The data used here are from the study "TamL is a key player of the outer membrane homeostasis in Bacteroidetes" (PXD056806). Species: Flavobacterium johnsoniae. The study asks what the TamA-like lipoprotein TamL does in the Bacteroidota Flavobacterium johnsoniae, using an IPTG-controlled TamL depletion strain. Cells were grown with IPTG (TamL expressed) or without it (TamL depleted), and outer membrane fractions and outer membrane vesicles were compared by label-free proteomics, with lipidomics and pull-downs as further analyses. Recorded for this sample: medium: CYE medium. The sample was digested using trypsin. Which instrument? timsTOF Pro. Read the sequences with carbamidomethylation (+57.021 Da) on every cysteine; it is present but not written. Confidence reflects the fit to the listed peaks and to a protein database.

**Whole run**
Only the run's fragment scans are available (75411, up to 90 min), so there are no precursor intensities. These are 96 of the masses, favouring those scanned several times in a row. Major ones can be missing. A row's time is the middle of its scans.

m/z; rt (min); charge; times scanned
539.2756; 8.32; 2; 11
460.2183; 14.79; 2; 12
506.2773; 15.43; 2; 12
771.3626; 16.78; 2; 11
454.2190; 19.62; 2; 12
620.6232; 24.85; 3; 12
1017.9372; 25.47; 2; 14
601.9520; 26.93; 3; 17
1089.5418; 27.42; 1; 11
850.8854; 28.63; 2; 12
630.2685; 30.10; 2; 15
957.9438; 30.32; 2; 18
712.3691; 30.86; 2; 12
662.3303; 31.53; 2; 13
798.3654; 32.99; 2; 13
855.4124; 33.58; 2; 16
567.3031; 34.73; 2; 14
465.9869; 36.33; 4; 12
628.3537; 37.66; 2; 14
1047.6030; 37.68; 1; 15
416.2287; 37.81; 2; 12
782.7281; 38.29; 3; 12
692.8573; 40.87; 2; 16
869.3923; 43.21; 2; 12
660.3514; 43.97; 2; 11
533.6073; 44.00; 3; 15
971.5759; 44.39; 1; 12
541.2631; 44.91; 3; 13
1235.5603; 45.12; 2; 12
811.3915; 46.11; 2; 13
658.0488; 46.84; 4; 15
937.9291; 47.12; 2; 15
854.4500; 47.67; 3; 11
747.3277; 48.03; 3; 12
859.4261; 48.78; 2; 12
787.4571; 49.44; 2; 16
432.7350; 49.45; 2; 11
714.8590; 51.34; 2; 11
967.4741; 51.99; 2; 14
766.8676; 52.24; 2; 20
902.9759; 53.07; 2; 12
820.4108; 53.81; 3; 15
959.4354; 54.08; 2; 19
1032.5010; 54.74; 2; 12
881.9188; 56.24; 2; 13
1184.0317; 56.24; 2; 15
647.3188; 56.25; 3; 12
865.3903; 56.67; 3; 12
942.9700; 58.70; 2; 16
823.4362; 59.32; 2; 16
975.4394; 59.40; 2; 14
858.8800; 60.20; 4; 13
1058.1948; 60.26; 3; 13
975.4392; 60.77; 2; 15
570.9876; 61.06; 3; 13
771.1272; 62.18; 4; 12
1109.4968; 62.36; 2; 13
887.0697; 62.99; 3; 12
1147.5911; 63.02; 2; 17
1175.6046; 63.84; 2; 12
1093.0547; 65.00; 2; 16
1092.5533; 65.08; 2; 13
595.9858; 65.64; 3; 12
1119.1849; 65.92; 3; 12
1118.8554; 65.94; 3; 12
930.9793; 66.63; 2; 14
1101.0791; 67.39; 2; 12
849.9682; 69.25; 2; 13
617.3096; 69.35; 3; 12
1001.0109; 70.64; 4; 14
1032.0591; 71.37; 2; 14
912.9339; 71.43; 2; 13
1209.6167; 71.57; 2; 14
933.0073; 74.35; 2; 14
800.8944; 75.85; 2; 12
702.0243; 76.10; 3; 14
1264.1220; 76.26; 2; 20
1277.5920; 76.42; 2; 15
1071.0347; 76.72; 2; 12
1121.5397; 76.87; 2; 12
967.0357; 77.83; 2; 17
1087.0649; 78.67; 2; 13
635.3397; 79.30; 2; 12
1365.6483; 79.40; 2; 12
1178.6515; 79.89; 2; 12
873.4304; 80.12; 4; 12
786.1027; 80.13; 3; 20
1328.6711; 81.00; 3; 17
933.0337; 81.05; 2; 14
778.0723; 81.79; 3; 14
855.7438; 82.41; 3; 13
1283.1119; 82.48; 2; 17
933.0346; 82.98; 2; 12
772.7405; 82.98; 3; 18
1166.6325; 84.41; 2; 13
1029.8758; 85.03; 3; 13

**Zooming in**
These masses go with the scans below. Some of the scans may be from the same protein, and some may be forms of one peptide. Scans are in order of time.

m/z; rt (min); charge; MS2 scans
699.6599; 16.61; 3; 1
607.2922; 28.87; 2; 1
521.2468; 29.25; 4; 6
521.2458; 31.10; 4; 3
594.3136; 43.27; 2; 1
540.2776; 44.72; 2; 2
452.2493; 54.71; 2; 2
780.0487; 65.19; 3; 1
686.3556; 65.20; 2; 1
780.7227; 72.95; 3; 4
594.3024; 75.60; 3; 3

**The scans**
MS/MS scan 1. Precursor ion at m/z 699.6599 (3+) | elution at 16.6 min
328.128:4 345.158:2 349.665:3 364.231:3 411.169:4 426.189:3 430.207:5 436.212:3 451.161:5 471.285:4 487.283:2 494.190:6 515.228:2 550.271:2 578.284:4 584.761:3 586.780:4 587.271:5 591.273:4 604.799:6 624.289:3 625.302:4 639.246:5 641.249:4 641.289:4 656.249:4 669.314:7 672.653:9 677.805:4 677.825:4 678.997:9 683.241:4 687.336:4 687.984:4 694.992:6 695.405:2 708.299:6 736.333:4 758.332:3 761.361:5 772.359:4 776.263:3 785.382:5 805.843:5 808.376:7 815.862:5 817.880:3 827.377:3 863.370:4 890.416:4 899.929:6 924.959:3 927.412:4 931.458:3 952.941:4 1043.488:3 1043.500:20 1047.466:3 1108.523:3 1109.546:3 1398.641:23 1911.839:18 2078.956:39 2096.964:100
Best hit: GKDYNFTVENM[+15.9949]SAHDKPK
Confidence: highly likely
Matched peaks:
328.128 4 ?
345.158 2 ?
349.665 3 ?
364.231 3 ?
411.169 4 ?
426.189 3 ?
430.207 5 ?
436.212 3 ?
451.161 5 ?
471.285 4 ?
487.283 2 y4
494.190 6 ?
515.228 2 ?
550.271 2 ?
578.284 4 ?
584.761 3 b10^2
586.780 4 y10^2
587.271 5 ?
591.273 4 ?
604.799 6 ?
624.289 3 ?
625.302 4 ?
639.246 5 ?
641.249 4 ?
641.289 4 ?
656.249 4 ?
669.314 7 ?
672.653 9 ?
677.805 4 ?
677.825 4 y12-H2O^2
678.997 9 ?
683.241 4 ?
687.336 4 ?
687.984 4 ?
694.992 6 ?
695.405 2 ?
708.299 6 b6-NH3
736.333 4 ?
758.332 3 ?
761.361 5 ?
772.359 4 ?
776.263 3 ?
785.382 5 ?
805.843 5 b14^2
808.376 7 b7-H2O
815.862 5 ?
817.880 3 ?
827.377 3 ?
863.370 4 b15^2
890.416 4 y15-NH3^2
899.929 6 ?
924.959 3 ?
927.412 4 b16^2
931.458 3 ?
952.941 4 ?
1043.488 3 ?
1043.500 20 y9
1047.466 3 ?
1108.523 3 ?
1109.546 3 ?
1398.641 23 ?
1911.839 18 y16
2078.956 39 ?
2096.964 100 precursor

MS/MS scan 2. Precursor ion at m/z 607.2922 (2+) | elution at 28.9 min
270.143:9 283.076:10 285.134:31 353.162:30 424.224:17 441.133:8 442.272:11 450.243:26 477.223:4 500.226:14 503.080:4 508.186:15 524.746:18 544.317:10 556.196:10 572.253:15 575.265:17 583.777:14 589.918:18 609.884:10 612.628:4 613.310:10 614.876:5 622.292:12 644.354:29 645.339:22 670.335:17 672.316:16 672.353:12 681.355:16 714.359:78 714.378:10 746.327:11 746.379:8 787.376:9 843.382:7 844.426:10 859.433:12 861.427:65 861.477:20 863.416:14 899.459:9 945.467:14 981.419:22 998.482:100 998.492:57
Best hit: SQHFTYFQR
Confidence: almost certain
Matched peaks:
270.143 9 ?
283.076 10 ?
285.134 31 ?
353.162 30 ?
424.224 17 ?
441.133 8 ?
442.272 11 ?
450.243 26 y3
477.223 4 ?
500.226 14 b4
503.080 4 ?
508.186 15 ?
524.746 18 ?
544.317 10 ?
556.196 10 ?
572.253 15 ?
575.265 17 ?
583.777 14 ?
589.918 18 ?
609.884 10 ?
612.628 4 ?
613.310 10 y4
614.876 5 ?
622.292 12 ?
644.354 29 ?
645.339 22 ?
670.335 17 ?
672.316 16 ?
672.353 12 ?
681.355 16 ?
714.359 78 y5
714.378 10 ?
746.327 11 b6-H2O
746.379 8 ?
787.376 9 ?
843.382 7 ?
844.426 10 ?
859.433 12 ?
861.427 65 y6
861.477 20 ?
863.416 14 ?
899.459 9 ?
945.467 14 ?
981.419 22 ?
998.482 100 y7
998.492 57 ?

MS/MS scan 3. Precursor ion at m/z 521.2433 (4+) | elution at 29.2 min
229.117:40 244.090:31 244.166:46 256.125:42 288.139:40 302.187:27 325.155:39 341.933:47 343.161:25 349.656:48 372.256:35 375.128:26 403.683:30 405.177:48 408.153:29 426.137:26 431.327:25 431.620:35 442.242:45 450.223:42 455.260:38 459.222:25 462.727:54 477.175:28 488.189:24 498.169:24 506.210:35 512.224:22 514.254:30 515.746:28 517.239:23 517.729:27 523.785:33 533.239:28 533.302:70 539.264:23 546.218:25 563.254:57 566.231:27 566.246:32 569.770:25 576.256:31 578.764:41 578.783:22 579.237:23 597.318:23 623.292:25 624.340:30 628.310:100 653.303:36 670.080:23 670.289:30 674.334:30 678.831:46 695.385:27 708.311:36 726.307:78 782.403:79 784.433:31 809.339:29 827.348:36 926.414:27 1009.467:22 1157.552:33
Best hit: GKDYN[+0.9840]FTVENMSAHDKPK
Confidence: highly likely
Matched peaks:
229.117 40 ?
244.090 31 ?
244.166 46 y2
256.125 42 ?
288.139 40 ?
302.187 27 ?
325.155 39 ?
341.933 47 ?
343.161 25 int VEN
349.656 48 ?
372.256 35 y3
375.128 26 ?
403.683 30 ?
405.177 48 b7-H2O^2
408.153 29 ?
426.137 26 ?
431.327 25 ?
431.620 35 ?
442.242 45 ?
450.223 42 ?
455.260 38 ?
459.222 25 ?
462.727 54 ?
477.175 28 ?
488.189 24 ?
498.169 24 ?
506.210 35 ?
512.224 22 ?
514.254 30 y9^2
515.746 28 ?
517.239 23 ?
517.729 27 ?
523.785 33 ?
533.239 28 ?
533.302 70 ?
539.264 23 ?
546.218 25 ?
563.254 57 ?
566.231 27 ?
566.246 32 ?
569.770 25 y10-H2O^2
576.256 31 b10-H2O^2
578.764 41 ?
578.783 22 y10^2
579.237 23 b5
597.318 23 ?
623.292 25 ?
624.340 30 y5
628.310 100 y11^2
653.303 36 ?
670.080 23 ?
670.289 30 ?
674.334 30 ?
678.831 46 y12^2
695.385 27 y6
708.311 36 b6-H2O
726.307 78 b6
782.403 79 y7
784.433 31 ?
809.339 29 b7-H2O
827.348 36 b7
926.414 27 b8
1009.467 22 ?
1157.552 33 ?

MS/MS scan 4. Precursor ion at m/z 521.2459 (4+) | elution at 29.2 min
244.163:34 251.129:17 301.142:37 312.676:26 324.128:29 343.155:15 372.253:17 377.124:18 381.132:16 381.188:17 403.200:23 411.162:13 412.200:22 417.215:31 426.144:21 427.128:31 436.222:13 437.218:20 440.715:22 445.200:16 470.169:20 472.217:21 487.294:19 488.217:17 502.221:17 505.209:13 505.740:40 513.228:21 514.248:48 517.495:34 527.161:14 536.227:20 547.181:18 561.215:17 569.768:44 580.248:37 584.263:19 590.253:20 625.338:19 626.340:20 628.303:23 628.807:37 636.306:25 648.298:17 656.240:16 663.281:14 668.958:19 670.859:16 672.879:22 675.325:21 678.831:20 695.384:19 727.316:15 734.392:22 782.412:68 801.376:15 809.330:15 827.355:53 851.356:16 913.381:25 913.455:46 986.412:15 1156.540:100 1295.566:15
The same precursor as scan 3 and at about the same time. Recurring here: scan 3's b7, y2, y3, y6, y7, y9^2, y11^2 and y12^2.
Best hit: GKDYN[+0.9840]FTVENMSAHDKPK
Confidence: highly likely
Matched peaks:
244.163 34 y2
251.129 17 ?
301.142 37 ?
312.676 26 y5^2
324.128 29 int AHD
343.155 15 ?
372.253 17 y3
377.124 18 ?
381.132 16 ?
381.188 17 int HDK
403.200 23 ?
411.162 13 int SAHD
412.200 22 ?
417.215 31 ?
426.144 21 ?
427.128 31 ?
436.222 13 ?
437.218 20 ?
440.715 22 ?
445.200 16 ?
470.169 20 ?
472.217 21 ?
487.294 19 y4
488.217 17 ?
502.221 17 ?
505.209 13 ?
505.740 40 y9-NH3^2
513.228 21 ?
514.248 48 y9^2
517.495 34 ?
527.161 14 ?
536.227 20 ?
547.181 18 ?
561.215 17 ?
569.768 44 y10-H2O^2
580.248 37 ?
584.263 19 ?
590.253 20 ?
625.338 19 ?
626.340 20 ?
628.303 23 y11^2
628.807 37 ?
636.306 25 ?
648.298 17 ?
656.240 16 ?
663.281 14 ?
668.958 19 ?
670.859 16 ?
672.879 22 ?
675.325 21 ?
678.831 20 y12^2
695.384 19 y6
727.316 15 ?
734.392 22 ?
782.412 68 y7
801.376 15 y14-NH3^2
809.330 15 b7-H2O
827.355 53 b7
851.356 16 ?
913.381 25 ?
913.455 46 y8
986.412 15 ?
1156.540 100 y10
1295.566 15 ?

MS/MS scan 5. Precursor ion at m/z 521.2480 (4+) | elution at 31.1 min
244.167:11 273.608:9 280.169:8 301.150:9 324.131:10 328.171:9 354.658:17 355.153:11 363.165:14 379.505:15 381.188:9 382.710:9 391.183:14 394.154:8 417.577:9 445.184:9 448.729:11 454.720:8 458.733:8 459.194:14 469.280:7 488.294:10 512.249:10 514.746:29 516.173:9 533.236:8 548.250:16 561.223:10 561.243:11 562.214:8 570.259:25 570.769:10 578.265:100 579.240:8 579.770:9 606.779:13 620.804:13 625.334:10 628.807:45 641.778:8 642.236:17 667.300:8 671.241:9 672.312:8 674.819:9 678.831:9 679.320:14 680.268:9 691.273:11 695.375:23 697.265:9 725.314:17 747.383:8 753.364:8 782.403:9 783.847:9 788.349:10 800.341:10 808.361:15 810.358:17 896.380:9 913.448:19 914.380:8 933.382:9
The same precursor as scan 4, but 2 min later. A modification may sit on another residue here, which would move the fragments between the two sites. The peaks in common include scan 4's y2, y6, y7 and y8.
Best hit: GKDYNFTVEN[+0.9840]MSAHDKPK
Confidence: highly likely
Runners-up: GKDYNFTVENMSAHDKPK picked at isotope +1 [less likely]
Deamidation and a 13C precursor both add about 1 Da.
Matched peaks (best match):
244.167 11 y2
273.608 9 ?
280.169 8 ?
301.150 9 b3
324.131 10 int AHD
328.171 9 ?
354.658 17 b6-NH3^2
355.153 11 ?
363.165 14 b6^2
379.505 15 ?
381.188 9 int HDK
382.710 9 y7-H2O^2
391.183 14 ?
394.154 8 ?
417.577 9 ?
445.184 9 ?
448.729 11 ?
454.720 8 b8-NH3^2
458.733 8 ?
459.194 14 ?
469.280 7 y4-H2O
488.294 10 ?
512.249 10 ?
514.746 29 y9^2
516.173 9 ?
533.236 8 ?
548.250 16 ?
561.223 10 b5-NH3
561.243 11 ?
562.214 8 ?
570.259 25 y10-H2O^2
570.769 10 ?
578.265 100 b5
579.240 8 ?
579.770 9 ?
606.779 13 ?
620.804 13 ?
625.334 10 ?
628.807 45 y11^2
641.778 8 b11-H2O^2
642.236 17 ?
667.300 8 ?
671.241 9 ?
672.312 8 ?
674.819 9 ?
678.831 9 ?
679.320 14 y12^2
680.268 9 ?
691.273 11 ?
695.375 23 y6
697.265 9 ?
725.314 17 b6
747.383 8 ?
753.364 8 ?
782.403 9 y7
783.847 9 ?
788.349 10 ?
800.341 10 ?
808.361 15 b7-H2O
810.358 17 ?
896.380 9 ?
913.448 19 y8
914.380 8 ?
933.382 9 ?

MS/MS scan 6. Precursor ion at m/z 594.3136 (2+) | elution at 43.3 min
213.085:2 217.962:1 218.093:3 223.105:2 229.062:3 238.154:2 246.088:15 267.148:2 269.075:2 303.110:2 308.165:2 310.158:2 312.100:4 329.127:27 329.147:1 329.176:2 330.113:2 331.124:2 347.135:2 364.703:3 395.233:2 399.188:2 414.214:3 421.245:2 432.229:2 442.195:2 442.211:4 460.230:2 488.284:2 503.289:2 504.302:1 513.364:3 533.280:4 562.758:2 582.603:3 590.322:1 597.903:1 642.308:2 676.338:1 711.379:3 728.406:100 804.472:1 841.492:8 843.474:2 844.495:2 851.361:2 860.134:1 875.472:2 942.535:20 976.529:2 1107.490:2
Best hit: NMTIPQTNLR
Confidence: more likely than not
Matched peaks:
213.085 2 ?
217.962 1 ?
218.093 3 a2
223.105 2 ?
229.062 3 b2-NH3
238.154 2 ?
246.088 15 b2
267.148 2 ?
269.075 2 ?
303.110 2 ?
308.165 2 ?
310.158 2 ?
312.100 4 ?
329.127 27 b3-H2O
329.147 1 ?
329.176 2 ?
330.113 2 b3-NH3
331.124 2 ?
347.135 2 b3
364.703 3 y6^2
395.233 2 ?
399.188 2 ?
414.214 3 ?
421.245 2 y7^2
432.229 2 ?
442.195 2 ?
442.211 4 b4-H2O
460.230 2 b4
488.284 2 ?
503.289 2 y4
504.302 1 ?
513.364 3 ?
533.280 4 ?
562.758 2 ?
582.603 3 ?
590.322 1 ?
597.903 1 ?
642.308 2 ?
676.338 1 ?
711.379 3 y6-NH3
728.406 100 y6
804.472 1 ?
841.492 8 y7
843.474 2 ?
844.495 2 ?
851.361 2 ?
860.134 1 ?
875.472 2 ?
942.535 20 y8
976.529 2 ?
1107.490 2 ?

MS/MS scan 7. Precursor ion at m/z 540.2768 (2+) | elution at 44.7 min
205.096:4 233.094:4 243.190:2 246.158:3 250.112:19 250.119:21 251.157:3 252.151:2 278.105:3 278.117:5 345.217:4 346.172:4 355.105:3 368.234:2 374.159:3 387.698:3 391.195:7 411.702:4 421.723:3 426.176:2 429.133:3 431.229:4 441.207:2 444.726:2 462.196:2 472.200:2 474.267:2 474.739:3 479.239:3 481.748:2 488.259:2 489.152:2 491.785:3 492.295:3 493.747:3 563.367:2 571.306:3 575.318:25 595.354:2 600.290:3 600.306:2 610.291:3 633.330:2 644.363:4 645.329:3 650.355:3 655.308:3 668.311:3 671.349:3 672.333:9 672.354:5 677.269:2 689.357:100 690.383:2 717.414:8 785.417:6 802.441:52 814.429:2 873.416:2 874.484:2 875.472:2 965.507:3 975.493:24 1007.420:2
Best hit: NYINTEVAR
Confidence: almost certain
Matched peaks:
205.096 4 ?
233.094 4 ?
243.190 2 ?
246.158 3 y2
250.112 19 ?
250.119 21 a2
251.157 3 ?
252.151 2 ?
278.105 3 ?
278.117 5 b2
345.217 4 ?
346.172 4 ?
355.105 3 ?
368.234 2 ?
374.159 3 ?
387.698 3 ?
391.195 7 b3
411.702 4 ?
421.723 3 ?
426.176 2 ?
429.133 3 ?
431.229 4 ?
441.207 2 ?
444.726 2 ?
462.196 2 ?
472.200 2 ?
474.267 2 y4
474.739 3 y8-NH3^2
479.239 3 ?
481.748 2 ?
488.259 2 ?
489.152 2 ?
491.785 3 ?
492.295 3 ?
493.747 3 ?
563.367 2 ?
571.306 3 ?
575.318 25 y5
595.354 2 ?
600.290 3 ?
600.306 2 ?
610.291 3 ?
633.330 2 ?
644.363 4 ?
645.329 3 ?
650.355 3 ?
655.308 3 ?
668.311 3 ?
671.349 3 y6-H2O
672.333 9 y6-NH3
672.354 5 ?
677.269 2 ?
689.357 100 y6
690.383 2 ?
717.414 8 ?
785.417 6 y7-NH3
802.441 52 y7
814.429 2 ?
873.416 2 ?
874.484 2 ?
875.472 2 ?
965.507 3 y8
975.493 24 ?
1007.420 2 ?

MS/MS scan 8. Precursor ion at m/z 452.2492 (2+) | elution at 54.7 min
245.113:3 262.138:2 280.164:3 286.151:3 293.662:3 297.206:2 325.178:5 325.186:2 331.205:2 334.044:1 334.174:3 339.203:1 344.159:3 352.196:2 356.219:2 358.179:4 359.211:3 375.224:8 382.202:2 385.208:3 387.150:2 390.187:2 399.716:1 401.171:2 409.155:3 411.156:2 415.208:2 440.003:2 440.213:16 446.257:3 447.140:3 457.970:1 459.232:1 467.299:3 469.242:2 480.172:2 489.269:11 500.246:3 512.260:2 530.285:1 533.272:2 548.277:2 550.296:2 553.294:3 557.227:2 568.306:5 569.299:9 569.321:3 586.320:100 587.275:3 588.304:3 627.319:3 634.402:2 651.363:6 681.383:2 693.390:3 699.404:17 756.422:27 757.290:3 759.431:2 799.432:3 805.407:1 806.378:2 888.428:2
Best hit: FGLPNIDK
Confidence: almost certain
Matched peaks:
245.113 3 y2-NH3
262.138 2 y2
280.164 3 ?
286.151 3 ?
293.662 3 y5^2
297.206 2 ?
325.178 5 ?
325.186 2 int LPN
331.205 2 ?
334.044 1 ?
334.174 3 ?
339.203 1 ?
344.159 3 ?
352.196 2 ?
356.219 2 ?
358.179 4 ?
359.211 3 ?
375.224 8 y3
382.202 2 ?
385.208 3 ?
387.150 2 ?
390.187 2 ?
399.716 1 ?
401.171 2 ?
409.155 3 ?
411.156 2 ?
415.208 2 ?
440.003 2 ?
440.213 16 int PNID
446.257 3 ?
447.140 3 ?
457.970 1 ?
459.232 1 ?
467.299 3 ?
469.242 2 ?
480.172 2 ?
489.269 11 y4
500.246 3 ?
512.260 2 b5-NH3
530.285 1 ?
533.272 2 ?
548.277 2 ?
550.296 2 ?
553.294 3 ?
557.227 2 ?
568.306 5 y5-H2O
569.299 9 y5-NH3
569.321 3 ?
586.320 100 y5
587.275 3 ?
588.304 3 ?
627.319 3 ?
634.402 2 ?
651.363 6 ?
681.383 2 y6-H2O
693.390 3 ?
699.404 17 y6
756.422 27 y7
757.290 3 ?
759.431 2 ?
799.432 3 ?
805.407 1 ?
806.378 2 ?
888.428 2 ?

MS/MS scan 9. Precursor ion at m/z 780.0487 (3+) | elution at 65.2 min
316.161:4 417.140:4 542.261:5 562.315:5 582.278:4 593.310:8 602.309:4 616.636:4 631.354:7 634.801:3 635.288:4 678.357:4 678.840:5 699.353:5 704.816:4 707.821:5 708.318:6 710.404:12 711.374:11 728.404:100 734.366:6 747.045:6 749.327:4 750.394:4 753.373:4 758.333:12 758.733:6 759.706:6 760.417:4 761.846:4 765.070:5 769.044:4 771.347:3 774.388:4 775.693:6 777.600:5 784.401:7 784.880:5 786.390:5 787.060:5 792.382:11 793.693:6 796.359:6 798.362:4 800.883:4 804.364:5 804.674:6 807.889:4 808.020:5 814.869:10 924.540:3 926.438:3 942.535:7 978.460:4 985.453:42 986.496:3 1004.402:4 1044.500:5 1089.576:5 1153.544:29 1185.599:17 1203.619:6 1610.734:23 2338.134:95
Best hit: unknown

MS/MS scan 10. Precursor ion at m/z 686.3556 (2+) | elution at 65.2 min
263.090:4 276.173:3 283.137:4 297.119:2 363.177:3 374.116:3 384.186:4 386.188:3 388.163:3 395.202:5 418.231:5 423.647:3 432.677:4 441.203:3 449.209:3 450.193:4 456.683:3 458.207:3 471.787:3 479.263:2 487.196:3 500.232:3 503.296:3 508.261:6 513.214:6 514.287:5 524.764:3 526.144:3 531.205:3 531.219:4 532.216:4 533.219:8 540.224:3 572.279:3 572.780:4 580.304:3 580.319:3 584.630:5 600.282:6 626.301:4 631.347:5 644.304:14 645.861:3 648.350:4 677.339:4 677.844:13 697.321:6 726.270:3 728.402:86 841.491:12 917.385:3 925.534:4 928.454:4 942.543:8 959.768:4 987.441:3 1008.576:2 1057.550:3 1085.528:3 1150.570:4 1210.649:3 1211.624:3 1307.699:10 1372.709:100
Best hit: PANM[+15.9949]TIPQTNLR
Confidence: almost certain
Matched peaks:
263.090 4 ?
276.173 3 ?
283.137 4 b3
297.119 2 ?
363.177 3 ?
374.116 3 ?
384.186 4 ?
386.188 3 ?
388.163 3 ?
395.202 5 ?
418.231 5 ?
423.647 3 ?
432.677 4 ?
441.203 3 ?
449.209 3 ?
450.193 4 ?
456.683 3 ?
458.207 3 ?
471.787 3 ?
479.263 2 ?
487.196 3 ?
500.232 3 ?
503.296 3 y4
508.261 6 ?
513.214 6 b5-H2O
514.287 5 ?
524.764 3 ?
526.144 3 ?
531.205 3 ?
531.219 4 b5
532.216 4 ?
533.219 8 ?
540.224 3 ?
572.279 3 ?
572.780 4 ?
580.304 3 b6-CH4SO
580.319 3 ?
584.630 5 ?
600.282 6 ?
626.301 4 b6-H2O
631.347 5 y5
644.304 14 b6
645.861 3 ?
648.350 4 ?
677.339 4 precursor-H2O^2
677.844 13 precursor-NH3^2
697.321 6 ?
726.270 3 ?
728.402 86 y6
841.491 12 y7
917.385 3 ?
925.534 4 ?
928.454 4 ?
942.543 8 y8
959.768 4 ?
987.441 3 ?
1008.576 2 ?
1057.550 3 ?
1085.528 3 ?
1150.570 4 ?
1210.649 3 y11-CH4SO
1211.624 3 ?
1307.699 10 ?
1372.709 100 ?

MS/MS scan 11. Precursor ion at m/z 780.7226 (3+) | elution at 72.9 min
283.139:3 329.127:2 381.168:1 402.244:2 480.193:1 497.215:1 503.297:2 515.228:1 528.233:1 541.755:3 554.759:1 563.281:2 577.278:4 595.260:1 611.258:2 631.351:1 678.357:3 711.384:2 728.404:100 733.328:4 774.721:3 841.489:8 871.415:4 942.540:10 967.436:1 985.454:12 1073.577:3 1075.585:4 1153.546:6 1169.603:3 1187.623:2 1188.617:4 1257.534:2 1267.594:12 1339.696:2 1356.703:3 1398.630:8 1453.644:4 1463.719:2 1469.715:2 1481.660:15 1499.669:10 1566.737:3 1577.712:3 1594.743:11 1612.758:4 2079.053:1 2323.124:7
Relative to scan 10, this peptide measures about 968.45 Da heavier. The peaks in common include scan 10's y4, y5, y6, y7 and y8. Shifted by that mass: scan 10's b5 to 1499.669 (b13 here), b6 to 1612.758 (b14 here).
Best hit: GWHVDYINPANMTIPQTNLR
Confidence: almost certain
Matched peaks:
283.139 3 int NPA
329.127 2 ?
381.168 1 b3
402.244 2 y3
480.193 1 ?
497.215 1 ?
503.297 2 y4
515.228 1 int HVDY
528.233 1 ?
541.755 3 b9^2
554.759 1 ?
563.281 2 ?
577.278 4 b10^2
595.260 1 b5
611.258 2 ?
631.351 1 y5
678.357 3 y12^2
711.384 2 y6-NH3
728.404 100 y6
733.328 4 ?
774.721 3 precursor-H2O^3
841.489 8 y7
871.415 4 b7
942.540 10 y8
967.436 1 b8-H2O
985.454 12 b8
1073.577 3 y9
1075.585 4 ?
1153.546 6 b10
1169.603 3 y10-H2O
1187.623 2 y10
1188.617 4 ?
1257.534 2 ?
1267.594 12 b11
1339.696 2 ?
1356.703 3 ?
1398.630 8 b12
1453.644 4 ?
1463.719 2 ?
1469.715 2 ?
1481.660 15 b13-H2O
1499.669 10 b13
1566.737 3 ?
1577.712 3 ?
1594.743 11 b14-H2O
1612.758 4 b14
2079.053 1 y18-H2O
2323.124 7 ?

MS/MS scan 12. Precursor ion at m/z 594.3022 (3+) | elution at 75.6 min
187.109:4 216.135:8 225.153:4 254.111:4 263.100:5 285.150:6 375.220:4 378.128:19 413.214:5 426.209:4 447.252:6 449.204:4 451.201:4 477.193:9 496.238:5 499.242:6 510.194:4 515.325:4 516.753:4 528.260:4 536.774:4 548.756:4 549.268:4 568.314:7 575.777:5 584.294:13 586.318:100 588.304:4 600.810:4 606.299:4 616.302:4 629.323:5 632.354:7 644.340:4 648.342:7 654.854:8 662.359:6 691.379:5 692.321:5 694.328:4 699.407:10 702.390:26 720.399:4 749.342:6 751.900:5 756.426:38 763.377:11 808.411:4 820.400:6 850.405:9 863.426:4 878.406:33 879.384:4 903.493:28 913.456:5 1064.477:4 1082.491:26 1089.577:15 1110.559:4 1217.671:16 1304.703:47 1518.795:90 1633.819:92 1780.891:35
Against scan 8, this peptide measures about 877.40 Da heavier. The peaks in common include that scan's y3, y5, y6 and y7.
Best hit: FDDVSKWFGLPNIDK
Confidence: almost certain
Matched peaks:
187.109 4 int VS
216.135 8 int SK
225.153 4 ?
254.111 4 ?
263.100 5 b2
285.150 6 y5-NH3^2
375.220 4 y3
378.128 19 b3
413.214 5 ?
426.209 4 ?
447.252 6 ?
449.204 4 a4
451.201 4 ?
477.193 9 b4
496.238 5 ?
499.242 6 ?
510.194 4 ?
515.325 4 ?
516.753 4 ?
528.260 4 ?
536.774 4 y9-NH3^2
548.756 4 ?
549.268 4 ?
568.314 7 y5-H2O
575.777 5 ?
584.294 13 ?
586.318 100 y5
588.304 4 precursor-H2O^3
600.810 4 ?
606.299 4 ?
616.302 4 ?
629.323 5 ?
632.354 7 ?
644.340 4 y11-NH3^2
648.342 7 ?
654.854 8 ?
662.359 6 ?
691.379 5 ?
692.321 5 b6
694.328 4 ?
699.407 10 y6
702.390 26 y12^2
720.399 4 ?
749.342 6 ?
751.900 5 ?
756.426 38 y7
763.377 11 ?
808.411 4 y14-H2O^2
820.400 6 ?
850.405 9 a7
863.426 4 ?
878.406 33 b7
879.384 4 ?
903.493 28 y8
913.456 5 ?
1064.477 4 b9-H2O
1082.491 26 b9
1089.577 15 y9
1110.559 4 ?
1217.671 16 y10
1304.703 47 y11
1518.795 90 y13
1633.819 92 y14
1780.891 35 precursor

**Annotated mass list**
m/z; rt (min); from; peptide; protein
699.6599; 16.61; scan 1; GKDYNFTVENM[+15.9949]SAHDKPK; Outermembrane protein (A0A1M5M656)
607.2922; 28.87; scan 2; SQHFTYFQR; Outermembrane protein (A0A1M5M656)
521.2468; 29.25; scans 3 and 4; GKDYN[+0.9840]FTVENMSAHDKPK; Outermembrane protein (A0A1M5M656)
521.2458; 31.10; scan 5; GKDYNFTVEN[+0.9840]MSAHDKPK; Outermembrane protein (A0A1M5M656)
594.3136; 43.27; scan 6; NMTIPQTNLR (uncertain); Outermembrane protein (A0A1M5M656), if the peptide is right
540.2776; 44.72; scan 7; NYINTEVAR; Outermembrane protein (A0A1M5M656)
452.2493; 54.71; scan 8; FGLPNIDK; Outermembrane protein (A0A1M5M656)
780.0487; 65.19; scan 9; unknown; -
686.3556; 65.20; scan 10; PANM[+15.9949]TIPQTNLR; Outermembrane protein (A0A1M5M656)
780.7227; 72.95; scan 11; GWHVDYINPANMTIPQTNLR; Outermembrane protein (A0A1M5M656)
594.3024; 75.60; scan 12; FDDVSKWFGLPNIDK; Outermembrane protein (A0A1M5M656)

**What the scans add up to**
- Scans 1, 2, 3, 4, 5, 7, 8, 10, 11 and 12: 7 peptides of Outermembrane protein (SAMN05444388_10461, A0A1M5M656). These scans cover residues 56-93, 181-204 and 283-291 of its 301 residues. Scan 6 may belong here too.